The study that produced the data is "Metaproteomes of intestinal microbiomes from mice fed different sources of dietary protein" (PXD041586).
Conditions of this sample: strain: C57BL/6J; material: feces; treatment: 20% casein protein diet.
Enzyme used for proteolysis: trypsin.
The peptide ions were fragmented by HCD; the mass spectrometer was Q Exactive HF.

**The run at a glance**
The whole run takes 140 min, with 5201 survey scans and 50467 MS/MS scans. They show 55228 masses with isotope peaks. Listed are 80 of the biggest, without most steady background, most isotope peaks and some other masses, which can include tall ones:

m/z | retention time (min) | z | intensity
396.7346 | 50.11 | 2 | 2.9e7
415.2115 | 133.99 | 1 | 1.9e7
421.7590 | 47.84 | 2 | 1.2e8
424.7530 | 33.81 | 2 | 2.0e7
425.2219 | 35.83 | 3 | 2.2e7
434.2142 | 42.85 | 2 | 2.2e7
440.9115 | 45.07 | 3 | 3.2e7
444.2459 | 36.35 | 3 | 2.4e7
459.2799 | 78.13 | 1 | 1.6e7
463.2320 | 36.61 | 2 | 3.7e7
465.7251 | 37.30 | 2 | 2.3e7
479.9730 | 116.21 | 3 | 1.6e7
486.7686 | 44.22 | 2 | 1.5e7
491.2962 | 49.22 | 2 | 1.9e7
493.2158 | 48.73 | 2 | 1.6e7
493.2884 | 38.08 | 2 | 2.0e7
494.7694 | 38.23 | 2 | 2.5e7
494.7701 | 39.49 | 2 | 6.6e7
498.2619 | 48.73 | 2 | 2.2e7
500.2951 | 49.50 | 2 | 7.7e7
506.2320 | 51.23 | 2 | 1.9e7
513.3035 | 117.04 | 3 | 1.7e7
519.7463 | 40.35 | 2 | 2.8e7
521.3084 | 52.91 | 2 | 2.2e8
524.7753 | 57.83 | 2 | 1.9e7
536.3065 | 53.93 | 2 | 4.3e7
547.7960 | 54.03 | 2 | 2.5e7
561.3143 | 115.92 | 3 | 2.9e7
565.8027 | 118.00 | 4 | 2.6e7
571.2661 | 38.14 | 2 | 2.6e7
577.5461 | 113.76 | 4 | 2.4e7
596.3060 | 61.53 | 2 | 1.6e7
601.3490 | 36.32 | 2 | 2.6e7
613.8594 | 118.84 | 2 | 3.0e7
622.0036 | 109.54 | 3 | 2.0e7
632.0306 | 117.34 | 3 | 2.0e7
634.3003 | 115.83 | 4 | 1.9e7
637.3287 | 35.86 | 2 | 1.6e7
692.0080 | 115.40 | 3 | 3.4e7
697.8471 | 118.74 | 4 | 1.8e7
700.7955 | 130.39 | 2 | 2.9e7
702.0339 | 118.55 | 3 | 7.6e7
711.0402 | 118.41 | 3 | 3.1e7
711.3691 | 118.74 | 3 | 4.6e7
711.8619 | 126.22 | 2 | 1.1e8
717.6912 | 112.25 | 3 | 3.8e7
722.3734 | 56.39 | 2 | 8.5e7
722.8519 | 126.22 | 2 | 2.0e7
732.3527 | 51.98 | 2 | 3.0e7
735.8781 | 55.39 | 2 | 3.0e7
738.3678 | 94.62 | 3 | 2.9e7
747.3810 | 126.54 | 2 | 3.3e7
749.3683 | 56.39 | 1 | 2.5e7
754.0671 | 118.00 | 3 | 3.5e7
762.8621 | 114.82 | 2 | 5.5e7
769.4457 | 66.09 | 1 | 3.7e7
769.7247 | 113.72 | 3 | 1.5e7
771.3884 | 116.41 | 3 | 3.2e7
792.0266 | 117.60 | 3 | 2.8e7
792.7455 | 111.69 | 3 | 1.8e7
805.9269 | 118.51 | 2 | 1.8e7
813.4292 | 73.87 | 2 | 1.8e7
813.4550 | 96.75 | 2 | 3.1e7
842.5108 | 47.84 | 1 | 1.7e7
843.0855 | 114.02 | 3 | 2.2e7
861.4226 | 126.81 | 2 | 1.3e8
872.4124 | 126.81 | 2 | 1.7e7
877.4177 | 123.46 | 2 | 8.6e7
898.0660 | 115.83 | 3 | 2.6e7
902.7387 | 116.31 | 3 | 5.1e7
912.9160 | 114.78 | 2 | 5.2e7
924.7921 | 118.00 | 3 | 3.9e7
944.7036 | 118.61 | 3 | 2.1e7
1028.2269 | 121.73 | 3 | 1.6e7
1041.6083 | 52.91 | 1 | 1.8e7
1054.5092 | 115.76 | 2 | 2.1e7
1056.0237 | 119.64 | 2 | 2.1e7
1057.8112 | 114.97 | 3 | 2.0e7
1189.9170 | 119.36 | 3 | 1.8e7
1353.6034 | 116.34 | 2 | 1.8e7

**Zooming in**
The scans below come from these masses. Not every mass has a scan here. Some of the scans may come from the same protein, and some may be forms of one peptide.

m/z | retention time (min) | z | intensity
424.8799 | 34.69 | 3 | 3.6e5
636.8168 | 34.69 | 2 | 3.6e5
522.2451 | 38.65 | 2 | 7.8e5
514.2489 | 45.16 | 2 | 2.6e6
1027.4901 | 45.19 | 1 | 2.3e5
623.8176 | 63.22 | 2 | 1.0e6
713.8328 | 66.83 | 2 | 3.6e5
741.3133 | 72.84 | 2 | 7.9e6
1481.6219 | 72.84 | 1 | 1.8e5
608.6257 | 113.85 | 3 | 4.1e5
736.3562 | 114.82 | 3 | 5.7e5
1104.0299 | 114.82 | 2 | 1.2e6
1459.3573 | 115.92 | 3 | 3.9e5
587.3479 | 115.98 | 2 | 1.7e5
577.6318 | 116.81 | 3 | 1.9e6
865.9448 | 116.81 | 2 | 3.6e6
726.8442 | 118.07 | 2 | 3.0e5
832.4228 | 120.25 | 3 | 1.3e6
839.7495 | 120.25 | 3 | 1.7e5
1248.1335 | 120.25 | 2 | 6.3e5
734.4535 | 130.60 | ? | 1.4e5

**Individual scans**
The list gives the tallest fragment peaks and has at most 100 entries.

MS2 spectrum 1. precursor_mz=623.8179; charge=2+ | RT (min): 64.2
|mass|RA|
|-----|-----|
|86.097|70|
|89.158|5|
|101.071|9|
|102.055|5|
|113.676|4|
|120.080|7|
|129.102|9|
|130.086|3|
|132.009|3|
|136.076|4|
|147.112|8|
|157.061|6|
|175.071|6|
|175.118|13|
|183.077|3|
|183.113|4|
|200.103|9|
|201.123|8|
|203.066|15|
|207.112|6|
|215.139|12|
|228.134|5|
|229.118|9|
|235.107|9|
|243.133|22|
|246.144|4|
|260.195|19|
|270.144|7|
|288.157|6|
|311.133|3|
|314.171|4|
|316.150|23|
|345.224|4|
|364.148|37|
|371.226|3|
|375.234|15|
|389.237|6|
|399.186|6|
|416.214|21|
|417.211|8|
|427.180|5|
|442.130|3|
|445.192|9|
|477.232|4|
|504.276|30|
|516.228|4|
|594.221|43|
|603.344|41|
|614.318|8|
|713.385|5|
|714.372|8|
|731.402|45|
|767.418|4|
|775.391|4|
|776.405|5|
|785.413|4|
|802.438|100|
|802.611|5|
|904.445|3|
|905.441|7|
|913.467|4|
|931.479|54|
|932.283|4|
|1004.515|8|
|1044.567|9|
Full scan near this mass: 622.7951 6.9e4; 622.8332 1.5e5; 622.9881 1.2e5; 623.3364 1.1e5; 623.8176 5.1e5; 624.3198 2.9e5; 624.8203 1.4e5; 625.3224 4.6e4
Match: SDLEAQVESLR 99%
Source protein: Keratin, type I cuticular Ha4 (Krt34, Q9D646, Mus musculus) (or a close relative), a common contaminant
Peak labels: 175.12 y1 | 375.23 y3 | 504.28 y4 | 603.34 y5 | 731.40 y6 | 802.44 y7 | 931.48 y8 | 1044.57 y9 | 203.07 b2 | 316.15 b3 | 445.19 b4 | 516.23 b5 | 713.39 y6-H2O | 714.37 y6-NH3 | 785.41 y7-NH3 | 913.47 y8-H2O | 427.18 b4-H2O | 175.07 a2 | 288.16 a3 | 183.11 internal-SL-H2O | 200.10 internal-AQ | 201.12 internal-SL | 215.14 internal-LE-CO | 228.13 internal-QV | 229.12 internal-DL | 243.13 internal-LE | 314.17 internal-LEA | 86.10 imm(L/I) | 101.07 imm(Q) | 102.06 imm(E)

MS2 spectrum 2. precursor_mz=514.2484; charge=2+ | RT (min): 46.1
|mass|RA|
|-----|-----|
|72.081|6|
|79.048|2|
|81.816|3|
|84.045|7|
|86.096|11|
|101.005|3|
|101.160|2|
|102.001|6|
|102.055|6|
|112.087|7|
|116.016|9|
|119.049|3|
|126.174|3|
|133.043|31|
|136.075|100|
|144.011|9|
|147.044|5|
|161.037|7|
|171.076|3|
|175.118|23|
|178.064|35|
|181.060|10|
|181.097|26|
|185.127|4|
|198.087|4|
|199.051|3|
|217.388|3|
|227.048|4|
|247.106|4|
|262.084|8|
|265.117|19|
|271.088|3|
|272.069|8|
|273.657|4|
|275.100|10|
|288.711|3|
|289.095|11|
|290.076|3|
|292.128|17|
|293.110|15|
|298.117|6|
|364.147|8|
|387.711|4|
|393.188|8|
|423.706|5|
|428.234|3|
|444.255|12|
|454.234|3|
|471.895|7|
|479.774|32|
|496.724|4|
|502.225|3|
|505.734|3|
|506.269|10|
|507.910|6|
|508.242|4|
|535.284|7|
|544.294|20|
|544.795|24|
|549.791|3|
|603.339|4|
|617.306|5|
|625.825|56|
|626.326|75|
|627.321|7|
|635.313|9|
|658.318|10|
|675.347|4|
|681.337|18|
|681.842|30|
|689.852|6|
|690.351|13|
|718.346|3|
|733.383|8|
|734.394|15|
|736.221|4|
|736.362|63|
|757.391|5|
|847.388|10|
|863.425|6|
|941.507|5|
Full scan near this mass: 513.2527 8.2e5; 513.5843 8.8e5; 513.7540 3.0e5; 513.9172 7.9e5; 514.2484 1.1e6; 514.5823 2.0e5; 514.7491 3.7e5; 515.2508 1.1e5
Match: YQTELSMR 90%
Source protein: Keratin, type I cuticular Ha4 (Krt34, Q9D646, Mus musculus) (or a close relative), a common contaminant
Peak labels: 175.12 y1 | 393.19 y3 | 506.27 y4 | 736.36 y6 | 292.13 b2 | 635.31 b5 | 617.31 y5-H2O | 718.35 y6-H2O | 847.39 y7-NH3 | 423.71 y7-H2O(2+) | 275.10 b2-NH3 | 505.73 parent-NH3(2+) | 84.05 imm(E-H2O) | 86.10 imm(L/I) | 102.06 imm(E) | 112.09 imm(R-NH3) | 136.08 imm(Y)

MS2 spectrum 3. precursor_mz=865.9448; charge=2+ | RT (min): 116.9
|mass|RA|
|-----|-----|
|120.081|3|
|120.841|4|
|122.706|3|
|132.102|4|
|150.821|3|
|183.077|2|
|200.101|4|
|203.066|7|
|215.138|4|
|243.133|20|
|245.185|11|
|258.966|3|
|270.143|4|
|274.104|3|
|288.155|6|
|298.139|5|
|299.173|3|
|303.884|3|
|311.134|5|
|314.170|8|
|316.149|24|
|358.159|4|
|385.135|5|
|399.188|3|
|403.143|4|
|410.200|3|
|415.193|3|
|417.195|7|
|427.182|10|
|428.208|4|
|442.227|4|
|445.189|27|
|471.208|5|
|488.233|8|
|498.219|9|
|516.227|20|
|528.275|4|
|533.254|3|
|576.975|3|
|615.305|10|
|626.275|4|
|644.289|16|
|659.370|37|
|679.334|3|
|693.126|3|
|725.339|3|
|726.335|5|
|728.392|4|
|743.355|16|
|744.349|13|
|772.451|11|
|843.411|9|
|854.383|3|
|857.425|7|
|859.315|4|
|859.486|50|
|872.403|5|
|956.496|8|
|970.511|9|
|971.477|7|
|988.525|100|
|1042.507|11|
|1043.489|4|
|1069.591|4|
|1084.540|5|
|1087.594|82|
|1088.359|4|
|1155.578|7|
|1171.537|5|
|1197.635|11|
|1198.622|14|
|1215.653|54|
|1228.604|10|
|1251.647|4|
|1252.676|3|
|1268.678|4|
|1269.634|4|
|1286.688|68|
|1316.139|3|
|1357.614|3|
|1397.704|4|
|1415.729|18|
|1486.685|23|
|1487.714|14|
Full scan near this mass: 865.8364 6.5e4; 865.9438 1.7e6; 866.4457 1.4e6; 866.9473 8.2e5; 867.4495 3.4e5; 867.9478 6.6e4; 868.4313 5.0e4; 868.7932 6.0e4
Against scan 1, this peptide measures about 484.25 Da heavier. Recurring here: that scan's b2, b3, b4 and b5. Moved by the same mass: that scan's y1 to 659.37 (y5 here), y3 to 859.49 (y7 here), y4 to 988.53 (y8 here), y5 to 1087.59 (y9 here), y6 to 1215.65 (y10 here).
Match: SDLEAQVESLREELL 99%
Source protein: Keratin, type I cuticular Ha4 (Krt34, Q9D646, Mus musculus) (or a close relative), a common contaminant
Peak labels: 132.10 y1 | 245.19 y2 | 659.37 y5 | 772.45 y6 | 859.49 y7 | 988.53 y8 | 1087.59 y9 | 1215.65 y10 | 1286.69 y11 | 1415.73 y12 | 203.07 b2 | 316.15 b3 | 445.19 b4 | 516.23 b5 | 644.29 b6 | 743.36 b7 | 872.40 b8 | 1228.60 b11 | 679.33 b12(2+) | 1486.69 b13 | 970.51 y8-H2O | 1069.59 y9-H2O | 1197.64 y10-H2O | 1198.62 y10-NH3 | 1268.68 y11-H2O | 298.14 b3-H2O | 427.18 b4-H2O | 498.22 b5-H2O | 626.28 b6-H2O | 725.34 b7-H2O | 726.34 b7-NH3 | 854.38 b8-H2O | 288.16 a3 | 417.20 a4 | 488.23 a5 | 857.43 parent-NH3(2+) | 200.10 internal-AQ | 215.14 internal-LE-CO | 243.13 internal-LE | 299.17 internal-AQV | 314.17 internal-LEA | 358.16 internal-DLE | 415.19 internal-REE | 442.23 internal-LEAQ | 528.28 internal-LREE

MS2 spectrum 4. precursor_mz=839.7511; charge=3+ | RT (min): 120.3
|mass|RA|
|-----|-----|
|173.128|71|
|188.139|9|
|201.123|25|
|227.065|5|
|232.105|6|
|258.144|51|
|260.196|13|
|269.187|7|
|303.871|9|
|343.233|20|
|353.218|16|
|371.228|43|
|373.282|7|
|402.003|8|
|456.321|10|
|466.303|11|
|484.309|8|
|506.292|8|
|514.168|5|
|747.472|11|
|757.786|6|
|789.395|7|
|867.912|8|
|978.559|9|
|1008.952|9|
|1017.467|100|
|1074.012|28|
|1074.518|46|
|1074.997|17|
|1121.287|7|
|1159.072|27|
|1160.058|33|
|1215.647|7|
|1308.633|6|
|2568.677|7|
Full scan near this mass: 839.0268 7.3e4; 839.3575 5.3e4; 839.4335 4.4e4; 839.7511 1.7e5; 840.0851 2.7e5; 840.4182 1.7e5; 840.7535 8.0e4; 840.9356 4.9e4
Match: SIGLLPSDFQEDSETEINFLLK and a sodium ion in place of a proton (+21.982 Da), position not fixed by the fragments 40%
Source protein: Angiotensin-converting enzyme 2 (Ace2, Q8R0I0, Mus musculus), if the peptide is right
Peak labels: 260.20 y2 | 373.28 y3 | 747.47 y6 | 867.91 y14(2+) | 1017.47 y17(2+) | 1074.01 y18(2+) | 1159.07 y20(2+) | 201.12 b2 | 258.14 b3 | 371.23 b4 | 484.31 b5 | 1008.95 y17-NH3(2+) | 353.22 b4-H2O | 466.30 b5-H2O | 173.13 a2 | 343.23 a4 | 456.32 a5 | 1074.52 y18(2+)+i

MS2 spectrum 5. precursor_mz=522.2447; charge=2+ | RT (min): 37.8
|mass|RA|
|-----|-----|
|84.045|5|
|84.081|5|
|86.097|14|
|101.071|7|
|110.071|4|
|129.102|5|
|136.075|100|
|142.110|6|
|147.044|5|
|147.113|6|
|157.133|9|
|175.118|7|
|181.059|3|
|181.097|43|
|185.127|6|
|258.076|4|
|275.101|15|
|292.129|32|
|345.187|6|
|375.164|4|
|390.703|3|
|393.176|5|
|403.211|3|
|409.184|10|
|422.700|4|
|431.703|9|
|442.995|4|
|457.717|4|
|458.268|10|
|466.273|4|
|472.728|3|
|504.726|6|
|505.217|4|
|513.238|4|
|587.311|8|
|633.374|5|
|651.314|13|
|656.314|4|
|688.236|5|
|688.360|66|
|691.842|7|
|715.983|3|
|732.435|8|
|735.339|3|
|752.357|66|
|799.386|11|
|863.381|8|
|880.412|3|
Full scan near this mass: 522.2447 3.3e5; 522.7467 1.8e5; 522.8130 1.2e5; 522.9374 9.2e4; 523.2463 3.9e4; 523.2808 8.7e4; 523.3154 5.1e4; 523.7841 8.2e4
Relative to scan 2, the neutral mass is about 15.99 Da heavier. Shared peaks include scan 2's b2 and y1. Shifted by that mass: that scan's y3 to 409.18, y6 to 752.36.
Match: YQTELSM[+15.9949]R 98%
Source protein: Keratin, type I cuticular Ha4 (Krt34, Q9D646, Mus musculus) (or a close relative), a common contaminant
Peak labels: 175.12 y1 | 409.18 y3 | 651.31 y5 | 752.36 y6 | 880.41 y7 | 292.13 b2 | 393.18 b3 | 345.19 y3-CH4SO | 458.27 y4-CH4SO | 587.31 y5-CH4SO | 688.36 y6-CH4SO | 735.34 y6-NH3 | 863.38 y7-NH3 | 431.70 y7-H2O(2+) | 275.10 b2-NH3 | 375.16 b3-H2O | 513.24 parent-H2O(2+) | 84.05 imm(E-H2O) | 86.10 imm(L/I) | 101.07 imm(Q) | 136.08 imm(Y)

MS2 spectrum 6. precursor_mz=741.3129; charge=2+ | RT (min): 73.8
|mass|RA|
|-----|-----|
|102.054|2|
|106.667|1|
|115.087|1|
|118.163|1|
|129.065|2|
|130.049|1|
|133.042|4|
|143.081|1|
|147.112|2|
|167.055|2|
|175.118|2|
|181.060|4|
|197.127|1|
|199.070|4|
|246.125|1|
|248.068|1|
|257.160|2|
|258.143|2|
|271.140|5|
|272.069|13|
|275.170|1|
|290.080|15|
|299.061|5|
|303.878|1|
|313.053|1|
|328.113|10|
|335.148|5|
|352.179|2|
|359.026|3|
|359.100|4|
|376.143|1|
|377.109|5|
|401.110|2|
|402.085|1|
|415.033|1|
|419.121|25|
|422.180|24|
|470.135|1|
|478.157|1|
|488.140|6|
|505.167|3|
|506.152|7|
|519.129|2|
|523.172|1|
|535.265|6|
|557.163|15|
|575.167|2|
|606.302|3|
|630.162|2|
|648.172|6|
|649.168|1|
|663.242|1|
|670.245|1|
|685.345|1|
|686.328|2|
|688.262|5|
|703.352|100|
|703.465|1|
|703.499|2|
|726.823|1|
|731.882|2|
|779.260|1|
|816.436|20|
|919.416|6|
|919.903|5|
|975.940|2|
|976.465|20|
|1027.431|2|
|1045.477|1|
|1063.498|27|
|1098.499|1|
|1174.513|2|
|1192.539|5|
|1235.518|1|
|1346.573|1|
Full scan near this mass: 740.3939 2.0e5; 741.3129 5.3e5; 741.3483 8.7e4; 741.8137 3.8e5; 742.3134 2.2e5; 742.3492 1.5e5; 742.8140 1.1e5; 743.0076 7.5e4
Match: [+42.0106]-SC[+57.0215]ESC[+57.0215]LPALSC[+57.0215]R 99%
Source protein: Keratin, type I cuticular Ha4 (Krt34, Q9D646, Mus musculus) (or a close relative), a common contaminant
Peak labels: 175.12 y1 | 335.15 y2 | 422.18 y3 | 535.27 y4 | 606.30 y5 | 703.35 y6 | 352.18 y6(2+) | 816.44 y7 | 976.47 y8 | 1063.50 y9 | 1192.54 y10 | 130.05 b1 | 290.08 b2 | 419.12 b3 | 506.15 b4 | 779.26 b6 | 685.35 y6-H2O | 686.33 y6-NH3 | 272.07 b2-H2O | 401.11 b3-H2O | 488.14 b4-H2O | 648.17 b5-H2O | 102.05 a1 | 478.16 a4 | 248.07 internal-SC[+57.0215] | 359.10 internal-C[+57.0215]ES-H2O | 377.11 internal-C[+57.0215]ES | 133.04 imm(C(cam))

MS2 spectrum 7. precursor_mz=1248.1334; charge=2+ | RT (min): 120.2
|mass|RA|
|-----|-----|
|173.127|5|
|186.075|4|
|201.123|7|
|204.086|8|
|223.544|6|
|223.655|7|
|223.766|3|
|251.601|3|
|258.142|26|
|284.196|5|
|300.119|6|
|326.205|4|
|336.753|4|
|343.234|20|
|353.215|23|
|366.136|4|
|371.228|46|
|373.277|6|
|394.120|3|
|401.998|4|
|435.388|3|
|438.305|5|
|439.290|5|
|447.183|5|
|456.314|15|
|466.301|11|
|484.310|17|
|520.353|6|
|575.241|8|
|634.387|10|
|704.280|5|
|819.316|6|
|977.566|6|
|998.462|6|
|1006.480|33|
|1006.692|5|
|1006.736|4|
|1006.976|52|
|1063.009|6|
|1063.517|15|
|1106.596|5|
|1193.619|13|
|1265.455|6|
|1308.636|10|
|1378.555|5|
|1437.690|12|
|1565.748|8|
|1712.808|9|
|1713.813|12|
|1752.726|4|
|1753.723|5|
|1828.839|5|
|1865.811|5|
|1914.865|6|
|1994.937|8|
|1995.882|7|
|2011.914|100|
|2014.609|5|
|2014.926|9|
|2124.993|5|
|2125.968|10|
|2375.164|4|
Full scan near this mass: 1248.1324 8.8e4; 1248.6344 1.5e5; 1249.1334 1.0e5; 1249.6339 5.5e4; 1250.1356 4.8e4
Match: SIGLLPSDFQEDSETEINFLLK 99%
Source protein: Angiotensin-converting enzyme 2 (Ace2, Q8R0I0, Mus musculus)
Peak labels: 373.28 y3 | 520.35 y4 | 634.39 y5 | 977.57 y8 | 1106.60 y9 | 1193.62 y10 | 1308.64 y11 | 1437.69 y12 | 1565.75 y13 | 1712.81 y14 | 1914.87 y16 | 2011.91 y17 | 1006.48 y17(2+) | 2124.99 y18 | 1063.01 y18(2+) | 201.12 b2 | 258.14 b3 | 371.23 b4 | 484.31 b5 | 1994.94 y17-NH3 | 353.22 b4-H2O | 466.30 b5-H2O | 173.13 a2 | 456.31 a5 | 284.20 internal-IGL | 447.18 internal-PSDF | 575.24 internal-PSDFQ | 704.28 internal-PSDFQE | 1006.98 y17(2+)+i | 1713.81 y14+i

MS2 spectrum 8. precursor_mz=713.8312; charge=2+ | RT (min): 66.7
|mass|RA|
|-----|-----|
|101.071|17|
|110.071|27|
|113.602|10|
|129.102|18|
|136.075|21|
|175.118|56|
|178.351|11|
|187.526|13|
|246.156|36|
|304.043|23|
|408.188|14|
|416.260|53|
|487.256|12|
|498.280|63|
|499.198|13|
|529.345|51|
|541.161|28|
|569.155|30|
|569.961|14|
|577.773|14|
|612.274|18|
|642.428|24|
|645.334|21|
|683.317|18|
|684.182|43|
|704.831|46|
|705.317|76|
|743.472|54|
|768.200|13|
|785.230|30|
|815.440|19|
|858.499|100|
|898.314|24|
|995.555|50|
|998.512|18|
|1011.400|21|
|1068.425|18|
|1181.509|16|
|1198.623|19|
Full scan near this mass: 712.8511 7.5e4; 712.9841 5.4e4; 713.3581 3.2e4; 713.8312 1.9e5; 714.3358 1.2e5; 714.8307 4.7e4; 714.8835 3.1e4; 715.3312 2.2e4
Match: C[+39.9949]C[+57.0215]QHDTILGIAR 90%
Source protein: Colipase (Clps, Q9CQC2, Mus musculus)
Peak labels: 175.12 y1 | 246.16 y2 | 416.26 y4 | 529.35 y5 | 642.43 y6 | 743.47 y7 | 858.50 y8 | 995.56 y9 | 498.28 y9(2+) | 304.04 b2 | 569.16 b4 | 684.18 b5 | 785.23 b6 | 898.31 b7 | 1011.40 b8 | 1068.43 b9 | 1181.51 b10 | 768.20 b6-NH3 | 541.16 a4 | 704.83 parent-H2O(2+) | 705.32 parent-NH3(2+) | 101.07 imm(Q) | 110.07 imm(H)

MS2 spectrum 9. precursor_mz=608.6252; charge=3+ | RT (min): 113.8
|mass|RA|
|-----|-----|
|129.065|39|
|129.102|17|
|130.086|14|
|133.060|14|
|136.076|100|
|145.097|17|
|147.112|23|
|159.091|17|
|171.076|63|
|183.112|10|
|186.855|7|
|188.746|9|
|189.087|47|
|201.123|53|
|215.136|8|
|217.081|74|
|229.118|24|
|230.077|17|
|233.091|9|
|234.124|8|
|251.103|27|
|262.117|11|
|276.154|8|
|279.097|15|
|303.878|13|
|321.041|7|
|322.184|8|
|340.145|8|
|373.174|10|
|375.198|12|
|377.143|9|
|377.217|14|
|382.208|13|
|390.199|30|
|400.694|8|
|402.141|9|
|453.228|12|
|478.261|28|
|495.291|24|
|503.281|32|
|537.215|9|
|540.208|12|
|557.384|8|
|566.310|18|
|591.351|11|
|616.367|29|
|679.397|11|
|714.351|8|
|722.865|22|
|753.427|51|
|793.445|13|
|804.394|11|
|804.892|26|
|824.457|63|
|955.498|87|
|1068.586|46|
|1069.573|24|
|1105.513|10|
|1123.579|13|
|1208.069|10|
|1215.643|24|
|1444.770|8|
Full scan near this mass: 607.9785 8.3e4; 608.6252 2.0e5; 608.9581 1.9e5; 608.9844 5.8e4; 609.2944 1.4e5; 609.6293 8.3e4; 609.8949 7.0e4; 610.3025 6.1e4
Match: TDYDNFLMAHLINEK 99%
Source protein: Major urinary protein 11 (Mup11, P04938, Mus musculus) (or a close relative)
Peak labels: 147.11 y1 | 276.15 y2 | 390.20 y3 | 503.28 y4 | 616.37 y5 | 753.43 y6 | 377.22 y6(2+) | 824.46 y7 | 955.50 y8 | 478.26 y8(2+) | 1068.59 y9 | 1215.64 y10 | 722.87 y12(2+) | 804.39 y13(2+) | 217.08 b2 | 129.10 y1-H2O | 130.09 y1-NH3 | 373.17 y3-NH3 | 714.35 y12-NH3(2+) | 189.09 a2 | 230.08 internal-DN | 234.12 internal-NF-CO | 251.10 internal-DY-CO | 262.12 internal-NF | 279.10 internal-DY | 322.18 internal-AHL | 340.15 internal-MAH | 377.14 internal-DNF | 453.23 internal-LMAH | 540.21 internal-YDNF | 136.08 imm(Y)

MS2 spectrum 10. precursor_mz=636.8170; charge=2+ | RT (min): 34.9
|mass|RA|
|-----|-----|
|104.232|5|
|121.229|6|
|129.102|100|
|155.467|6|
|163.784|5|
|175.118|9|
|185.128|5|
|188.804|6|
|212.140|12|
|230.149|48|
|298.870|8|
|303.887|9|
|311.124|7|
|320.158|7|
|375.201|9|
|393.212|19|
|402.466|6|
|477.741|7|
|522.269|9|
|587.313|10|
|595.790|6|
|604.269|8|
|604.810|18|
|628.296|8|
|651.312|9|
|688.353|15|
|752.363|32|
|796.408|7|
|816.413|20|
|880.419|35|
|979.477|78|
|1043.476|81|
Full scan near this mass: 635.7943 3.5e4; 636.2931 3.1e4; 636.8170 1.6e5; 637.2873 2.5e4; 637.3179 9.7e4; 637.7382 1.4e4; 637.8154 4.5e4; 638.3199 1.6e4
Against scan 5, this peptide measures about 229.14 Da heavier. Recurring here: scan 5's y1, y5, y6 and y7.
Match: TKYQTELSM[+15.9949]R 99%
Source protein: Keratin, type I cuticular Ha4 (Krt34, Q9D646, Mus musculus) (or a close relative), a common contaminant
Peak labels: 175.12 y1 | 522.27 y4 | 651.31 y5 | 752.36 y6 | 880.42 y7 | 1043.48 y8 | 230.15 b2 | 393.21 b3 | 587.31 y5-CH4SO | 979.48 y8-CH4SO | 212.14 b2-H2O | 375.20 b3-H2O | 628.30 parent-NH3(2+)

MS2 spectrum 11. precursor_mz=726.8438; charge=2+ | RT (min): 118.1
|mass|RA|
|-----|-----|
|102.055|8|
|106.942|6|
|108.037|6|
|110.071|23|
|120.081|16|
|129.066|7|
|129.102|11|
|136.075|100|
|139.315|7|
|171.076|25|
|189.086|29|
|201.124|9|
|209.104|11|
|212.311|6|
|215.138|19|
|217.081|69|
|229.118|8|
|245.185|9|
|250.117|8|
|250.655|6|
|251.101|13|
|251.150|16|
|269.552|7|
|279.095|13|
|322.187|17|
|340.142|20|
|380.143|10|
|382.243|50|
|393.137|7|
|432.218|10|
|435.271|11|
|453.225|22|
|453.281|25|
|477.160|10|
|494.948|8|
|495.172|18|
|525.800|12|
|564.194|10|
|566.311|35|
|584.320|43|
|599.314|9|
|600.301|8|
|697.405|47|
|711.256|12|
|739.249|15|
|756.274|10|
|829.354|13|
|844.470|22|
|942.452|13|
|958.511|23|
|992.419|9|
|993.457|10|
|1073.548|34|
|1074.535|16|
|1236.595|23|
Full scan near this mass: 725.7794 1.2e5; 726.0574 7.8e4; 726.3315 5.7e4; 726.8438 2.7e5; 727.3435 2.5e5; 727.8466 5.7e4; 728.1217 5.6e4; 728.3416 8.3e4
Relative to scan 9, the neutral mass is about 371.18 Da lighter. Recurring here: scan 9's b2. Shifted by that mass: that scan's y5 to 245.19 (y2 here), y6 to 382.24 (y3 here), y7 to 453.28 (y4 here), y8 to 584.32 (y5 here), y9 to 697.41 (y6 here).
Match: TDYDNFLMAHLI 99%
Source protein: Major urinary protein 11 (Mup11, P04938, Mus musculus) (or a close relative)
Peak labels: 245.19 y2 | 382.24 y3 | 453.28 y4 | 584.32 y5 | 697.41 y6 | 844.47 y7 | 958.51 y8 | 1073.55 y9 | 1236.60 y10 | 217.08 b2 | 380.14 b3 | 495.17 b4 | 756.27 b6 | 435.27 y4-H2O | 477.16 b4-H2O | 739.25 b6-NH3 | 189.09 a2 | 209.10 internal-AH | 251.10 internal-DY-CO | 251.15 internal-HL | 279.10 internal-DY | 322.19 internal-AHL | 340.14 internal-MAH | 393.14 internal-YDN | 453.23 internal-LMAH | 110.07 imm(H) | 120.08 imm(F) | 136.08 imm(Y)

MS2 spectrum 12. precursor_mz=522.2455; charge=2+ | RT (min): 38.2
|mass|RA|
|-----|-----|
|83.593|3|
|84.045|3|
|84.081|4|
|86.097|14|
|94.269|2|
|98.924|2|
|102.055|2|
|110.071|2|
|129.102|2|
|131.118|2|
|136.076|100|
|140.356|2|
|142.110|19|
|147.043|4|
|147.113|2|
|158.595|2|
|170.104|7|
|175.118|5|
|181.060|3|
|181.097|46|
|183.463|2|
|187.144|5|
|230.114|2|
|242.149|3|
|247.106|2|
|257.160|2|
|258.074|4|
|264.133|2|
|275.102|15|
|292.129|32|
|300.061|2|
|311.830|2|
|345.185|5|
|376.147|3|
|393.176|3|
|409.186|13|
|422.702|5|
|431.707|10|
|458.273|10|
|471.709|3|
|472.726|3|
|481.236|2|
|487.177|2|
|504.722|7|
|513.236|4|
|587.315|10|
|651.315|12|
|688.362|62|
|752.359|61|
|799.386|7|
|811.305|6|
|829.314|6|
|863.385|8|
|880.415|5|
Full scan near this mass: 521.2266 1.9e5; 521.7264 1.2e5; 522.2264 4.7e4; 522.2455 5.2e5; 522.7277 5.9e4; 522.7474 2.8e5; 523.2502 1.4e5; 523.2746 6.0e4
Same precursor as scan 5 and at about the same time. Shared peaks include scan 5's b2, b3, y1, y3, y5, y6 and y7.
Match: YQTELSM[+15.9949]R 98%
Source protein: Keratin, type I cuticular Ha4 (Krt34, Q9D646, Mus musculus) (or a close relative), a common contaminant
Peak labels: 175.12 y1 | 409.19 y3 | 651.32 y5 | 752.36 y6 | 880.42 y7 | 292.13 b2 | 393.18 b3 | 345.19 y3-CH4SO | 458.27 y4-CH4SO | 587.32 y5-CH4SO | 688.36 y6-CH4SO | 863.39 y7-NH3 | 431.71 y7-H2O(2+) | 275.10 b2-NH3 | 376.15 b3-NH3 | 264.13 a2 | 513.24 parent-H2O(2+) | 230.11 internal-QT | 84.05 imm(E-H2O) | 86.10 imm(L/I) | 102.06 imm(E) | 136.08 imm(Y)

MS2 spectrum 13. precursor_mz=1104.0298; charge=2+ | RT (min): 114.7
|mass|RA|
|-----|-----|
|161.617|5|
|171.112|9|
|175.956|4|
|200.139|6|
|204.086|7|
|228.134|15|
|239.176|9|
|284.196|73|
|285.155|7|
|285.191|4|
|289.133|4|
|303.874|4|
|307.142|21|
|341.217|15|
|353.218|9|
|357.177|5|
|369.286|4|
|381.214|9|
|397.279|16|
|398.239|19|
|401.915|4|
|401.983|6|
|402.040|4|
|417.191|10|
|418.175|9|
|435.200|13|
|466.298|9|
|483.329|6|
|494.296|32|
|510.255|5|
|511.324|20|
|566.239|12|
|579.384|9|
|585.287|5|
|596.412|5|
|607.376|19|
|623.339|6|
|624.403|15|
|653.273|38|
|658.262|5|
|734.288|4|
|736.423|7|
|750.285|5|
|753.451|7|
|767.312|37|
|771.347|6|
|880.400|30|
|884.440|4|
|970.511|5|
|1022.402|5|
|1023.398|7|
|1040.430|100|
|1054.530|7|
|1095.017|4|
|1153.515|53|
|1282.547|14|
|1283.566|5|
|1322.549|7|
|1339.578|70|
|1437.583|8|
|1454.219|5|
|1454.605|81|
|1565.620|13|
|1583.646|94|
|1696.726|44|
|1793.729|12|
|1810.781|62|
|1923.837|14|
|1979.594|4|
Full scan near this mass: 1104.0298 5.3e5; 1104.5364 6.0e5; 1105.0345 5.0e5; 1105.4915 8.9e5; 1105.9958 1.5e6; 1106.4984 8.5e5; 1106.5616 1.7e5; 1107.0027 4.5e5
Match: GLIINLEDGEIC[+57.0215]LNSMQC[+57.0215]K 99%
Source protein: Colipase (Clps, Q9CQC2, Mus musculus)
Peak labels: 307.14 y2 | 435.20 y3 | 566.24 y4 | 653.27 y5 | 767.31 y6 | 880.40 y7 | 1040.43 y8 | 1153.52 y9 | 1282.55 y10 | 1339.58 y11 | 1454.61 y12 | 1583.65 y13 | 1696.73 y14 | 1810.78 y15 | 1923.84 y16 | 171.11 b2 | 284.20 b3 | 397.28 b4 | 511.32 b5 | 624.40 b6 | 753.45 b7 | 1054.53 b10 | 289.13 y2-H2O | 417.19 y3-H2O | 418.18 y3-NH3 | 750.29 y6-NH3 | 1023.40 y8-NH3 | 1322.55 y11-NH3 | 1437.58 y12-NH3 | 1565.62 y13-H2O | 1793.73 y15-NH3 | 494.30 b5-NH3 | 607.38 b6-NH3 | 736.42 b7-NH3 | 369.29 a4 | 483.33 a5 | 596.41 a6 | 1095.02 parent-H2O(2+) | 200.14 internal-IN-CO | 228.13 internal-IN | 341.22 internal-IIN | 357.18 internal-NLE

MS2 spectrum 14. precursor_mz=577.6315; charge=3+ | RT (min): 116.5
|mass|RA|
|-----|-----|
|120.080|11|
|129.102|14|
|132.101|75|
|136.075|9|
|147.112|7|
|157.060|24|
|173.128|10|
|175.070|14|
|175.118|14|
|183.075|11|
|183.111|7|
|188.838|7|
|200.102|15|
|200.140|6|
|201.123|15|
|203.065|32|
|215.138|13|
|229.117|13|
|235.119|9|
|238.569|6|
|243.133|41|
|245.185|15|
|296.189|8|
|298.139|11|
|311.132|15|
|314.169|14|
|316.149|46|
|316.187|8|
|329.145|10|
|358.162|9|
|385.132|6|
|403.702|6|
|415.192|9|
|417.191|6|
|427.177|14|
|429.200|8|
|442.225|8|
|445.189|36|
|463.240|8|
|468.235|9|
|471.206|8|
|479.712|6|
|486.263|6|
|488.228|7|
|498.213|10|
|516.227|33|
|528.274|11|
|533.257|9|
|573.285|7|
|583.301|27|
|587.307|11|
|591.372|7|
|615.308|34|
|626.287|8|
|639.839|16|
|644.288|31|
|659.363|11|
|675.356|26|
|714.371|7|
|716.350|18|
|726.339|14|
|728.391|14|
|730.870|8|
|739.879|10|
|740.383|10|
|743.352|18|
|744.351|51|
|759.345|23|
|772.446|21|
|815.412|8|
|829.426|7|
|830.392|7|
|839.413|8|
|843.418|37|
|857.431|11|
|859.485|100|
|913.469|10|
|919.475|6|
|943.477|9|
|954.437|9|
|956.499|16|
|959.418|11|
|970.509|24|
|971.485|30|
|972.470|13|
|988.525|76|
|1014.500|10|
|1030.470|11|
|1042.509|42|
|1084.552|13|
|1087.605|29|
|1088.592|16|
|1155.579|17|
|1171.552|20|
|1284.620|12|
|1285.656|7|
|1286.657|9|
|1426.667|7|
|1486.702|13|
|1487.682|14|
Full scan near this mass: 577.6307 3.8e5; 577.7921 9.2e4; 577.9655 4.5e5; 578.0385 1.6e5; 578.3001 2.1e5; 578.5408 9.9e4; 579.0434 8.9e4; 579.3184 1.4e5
The same neutral mass as scan 3, at another charge and at about the same time. The peaks in common include that scan's b13, y1, y2, y5, y6, y7, y8 and y9.
Match: SDLEAQVESLREELL 99%
Source protein: Keratin, type I cuticular Ha4 (Krt34, Q9D646, Mus musculus) (or a close relative), a common contaminant
Peak labels: 132.10 y1 | 245.19 y2 | 659.36 y5 | 772.45 y6 | 859.49 y7 | 988.53 y8 | 1087.61 y9 | 203.07 b2 | 316.15 b3 | 445.19 b4 | 516.23 b5 | 644.29 b6 | 743.35 b7 | 959.42 b9 | 1486.70 b13 | 970.51 y8-H2O | 298.14 b3-H2O | 427.18 b4-H2O | 498.21 b5-H2O | 175.07 a2 | 311.13 internal-EAQ-H2O | 314.17 internal-LEA | 329.15 internal-EAQ | 415.19 internal-REE | 442.23 internal-LEAQ | 486.26 internal-ESLR | 528.27 internal-LREE

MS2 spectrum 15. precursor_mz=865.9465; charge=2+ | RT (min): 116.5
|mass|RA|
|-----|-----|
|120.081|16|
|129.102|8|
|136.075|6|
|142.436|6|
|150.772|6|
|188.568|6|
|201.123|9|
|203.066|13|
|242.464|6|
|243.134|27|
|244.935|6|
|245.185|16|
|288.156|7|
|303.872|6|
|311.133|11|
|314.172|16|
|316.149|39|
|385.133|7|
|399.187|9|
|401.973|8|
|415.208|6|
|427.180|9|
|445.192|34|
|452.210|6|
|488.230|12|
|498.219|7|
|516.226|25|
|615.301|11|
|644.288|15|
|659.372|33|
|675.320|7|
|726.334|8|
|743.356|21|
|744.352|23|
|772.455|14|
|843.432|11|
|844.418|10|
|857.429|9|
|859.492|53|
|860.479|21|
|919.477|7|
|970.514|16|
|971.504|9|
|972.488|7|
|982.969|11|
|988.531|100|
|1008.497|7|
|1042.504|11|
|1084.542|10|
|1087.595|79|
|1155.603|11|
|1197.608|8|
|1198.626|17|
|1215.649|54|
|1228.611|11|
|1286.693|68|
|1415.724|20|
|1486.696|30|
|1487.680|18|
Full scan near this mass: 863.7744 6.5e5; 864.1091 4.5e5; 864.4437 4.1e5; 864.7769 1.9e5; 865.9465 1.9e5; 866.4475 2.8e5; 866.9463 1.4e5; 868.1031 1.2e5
The same precursor as scan 3 and at about the same time. The peaks in common include that scan's y5, y6, y7, y8, y9, y10, y11 and y12.
Match: SDLEAQVESLREELL 99%
Source protein: Keratin, type I cuticular Ha4 (Krt34, Q9D646, Mus musculus) (or a close relative), a common contaminant
Peak labels: 245.19 y2 | 659.37 y5 | 772.46 y6 | 859.49 y7 | 988.53 y8 | 1087.60 y9 | 1215.65 y10 | 1286.69 y11 | 1415.72 y12 | 203.07 b2 | 316.15 b3 | 445.19 b4 | 516.23 b5 | 644.29 b6 | 743.36 b7 | 1228.61 b11 | 1486.70 b13 | 970.51 y8-H2O | 971.50 y8-NH3 | 1198.63 y10-NH3 | 427.18 b4-H2O | 498.22 b5-H2O | 726.33 b7-NH3 | 288.16 a3 | 857.43 parent-NH3(2+) | 201.12 internal-SL | 243.13 internal-LE | 314.17 internal-LEA

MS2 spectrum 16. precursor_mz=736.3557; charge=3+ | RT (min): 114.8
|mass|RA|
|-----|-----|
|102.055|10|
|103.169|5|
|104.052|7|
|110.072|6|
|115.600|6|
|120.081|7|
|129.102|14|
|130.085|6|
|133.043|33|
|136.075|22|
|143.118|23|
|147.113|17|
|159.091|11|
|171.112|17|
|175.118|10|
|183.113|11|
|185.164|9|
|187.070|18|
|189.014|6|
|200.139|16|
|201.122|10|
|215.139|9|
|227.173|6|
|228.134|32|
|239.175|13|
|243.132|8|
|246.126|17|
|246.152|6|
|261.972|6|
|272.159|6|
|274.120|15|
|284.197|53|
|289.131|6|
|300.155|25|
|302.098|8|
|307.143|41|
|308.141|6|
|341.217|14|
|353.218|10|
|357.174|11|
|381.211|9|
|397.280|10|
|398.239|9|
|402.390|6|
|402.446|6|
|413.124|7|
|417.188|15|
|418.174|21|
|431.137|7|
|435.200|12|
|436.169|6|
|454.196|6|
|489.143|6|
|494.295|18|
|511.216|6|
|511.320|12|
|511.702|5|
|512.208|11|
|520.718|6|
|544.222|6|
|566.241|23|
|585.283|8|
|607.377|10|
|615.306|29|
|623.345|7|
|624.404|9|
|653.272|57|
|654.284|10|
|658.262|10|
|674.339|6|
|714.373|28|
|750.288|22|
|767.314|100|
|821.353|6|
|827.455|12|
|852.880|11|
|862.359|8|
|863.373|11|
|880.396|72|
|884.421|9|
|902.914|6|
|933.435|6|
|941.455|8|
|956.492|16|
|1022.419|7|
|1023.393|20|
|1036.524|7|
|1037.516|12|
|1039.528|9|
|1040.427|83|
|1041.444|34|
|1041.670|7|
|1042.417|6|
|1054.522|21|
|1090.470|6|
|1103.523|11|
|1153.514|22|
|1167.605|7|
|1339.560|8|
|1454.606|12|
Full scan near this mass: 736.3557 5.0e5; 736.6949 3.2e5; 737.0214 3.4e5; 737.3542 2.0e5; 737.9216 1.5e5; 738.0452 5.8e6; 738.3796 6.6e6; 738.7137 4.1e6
The same neutral mass as scan 13, in a different charge state and at about the same time. Recurring here: that scan's y4, y5, y6, y7, y8, y9, y11 and y12.
Match: GLIINLEDGEIC[+57.0215]LNSMQC[+57.0215]K 99%
Source protein: Colipase (Clps, Q9CQC2, Mus musculus)
Peak labels: 147.11 y1 | 307.14 y2 | 435.20 y3 | 566.24 y4 | 653.27 y5 | 767.31 y6 | 880.40 y7 | 1040.43 y8 | 520.72 y8(2+) | 1153.51 y9 | 1339.56 y11 | 1454.61 y12 | 171.11 b2 | 284.20 b3 | 397.28 b4 | 511.32 b5 | 624.40 b6 | 1167.61 b11 | 129.10 y1-H2O | 130.09 y1-NH3 | 289.13 y2-H2O | 417.19 y3-H2O | 418.17 y3-NH3 | 750.29 y6-NH3 | 863.37 y7-NH3 | 1022.42 y8-H2O | 1023.39 y8-NH3 | 512.21 y8-NH3(2+) | 494.30 b5-NH3 | 607.38 b6-NH3 | 1036.52 b10-H2O | 1037.52 b10-NH3 | 143.12 a2 | 187.07 internal-GE | 200.14 internal-IN-CO | 215.14 internal-LE-CO | 227.17 internal-LI | 228.13 internal-IN | 243.13 internal-LE | 246.13 internal-IC[+57.0215]-CO | 274.12 internal-IC[+57.0215] | 300.16 internal-GEI | 302.10 internal-EDG | 341.22 internal-IIN | 357.17 internal-NLE | 431.14 internal-EDGE | 102.06 imm(E) | 104.05 imm(M) | 133.04 imm(C(cam))

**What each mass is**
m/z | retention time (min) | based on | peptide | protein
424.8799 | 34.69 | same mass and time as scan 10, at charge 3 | TKYQTELSM[+15.9949]R | Krt34 (or a close relative), a contaminant
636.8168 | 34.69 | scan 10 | TKYQTELSM[+15.9949]R | Krt34 (or a close relative), a contaminant
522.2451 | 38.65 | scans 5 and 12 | YQTELSM[+15.9949]R | Krt34 (or a close relative), a contaminant
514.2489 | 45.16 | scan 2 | YQTELSMR | Krt34 (or a close relative), a contaminant
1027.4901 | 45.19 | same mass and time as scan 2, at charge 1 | YQTELSMR | Krt34 (or a close relative), a contaminant
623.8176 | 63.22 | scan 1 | SDLEAQVESLR | Krt34 (or a close relative), a contaminant
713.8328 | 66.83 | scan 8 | C[+39.9949]C[+57.0215]QHDTILGIAR | Clps
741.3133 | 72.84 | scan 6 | [+42.0106]-SC[+57.0215]ESC[+57.0215]LPALSC[+57.0215]R | Krt34 (or a close relative), a contaminant
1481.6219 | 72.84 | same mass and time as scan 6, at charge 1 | [+42.0106]-SC[+57.0215]ESC[+57.0215]LPALSC[+57.0215]R | Krt34 (or a close relative), a contaminant
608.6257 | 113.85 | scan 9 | TDYDNFLMAHLINEK | Mup11 (or a close relative)
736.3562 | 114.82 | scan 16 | GLIINLEDGEIC[+57.0215]LNSMQC[+57.0215]K | Clps
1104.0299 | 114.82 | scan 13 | GLIINLEDGEIC[+57.0215]LNSMQC[+57.0215]K | Clps
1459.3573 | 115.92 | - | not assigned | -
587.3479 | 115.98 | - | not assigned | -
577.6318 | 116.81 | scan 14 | SDLEAQVESLREELL | Krt34 (or a close relative), a contaminant
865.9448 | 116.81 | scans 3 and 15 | SDLEAQVESLREELL | Krt34 (or a close relative), a contaminant
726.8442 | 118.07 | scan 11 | TDYDNFLMAHLI | Mup11 (or a close relative)
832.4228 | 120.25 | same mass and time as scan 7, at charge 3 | SIGLLPSDFQEDSETEINFLLK | Ace2
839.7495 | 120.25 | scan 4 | SIGLLPSDFQEDSETEINFLLK and a sodium ion in place of a proton (+21.982 Da), position not fixed by the fragments (only a guess) | Ace2, if the peptide is right
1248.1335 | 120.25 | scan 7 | SIGLLPSDFQEDSETEINFLLK | Ace2
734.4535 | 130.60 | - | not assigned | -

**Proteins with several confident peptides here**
- Scans 1, 2, 3, 5, 6, 10, 12, 14 and 15: 5 peptides of Keratin, type I cuticular Ha4 (Krt34, Q9D646, Mus musculus), a common contaminant. These scans cover residues 2-13, 143-152 and 174-188 of its 392 residues. 1 of the peptides could also come from a close relative.
- Scans 8, 13 and 16: 2 peptides of Colipase (Clps, Q9CQC2, Mus musculus). These scans cover residues 24-42 and 45-56 of its 113 residues.
- Scans 9 and 11: 2 peptides of Major urinary protein 11 (Mup11, P04938, Mus musculus). These scans cover residues 114-128 of its 181 residues. Each could also come from a close relative.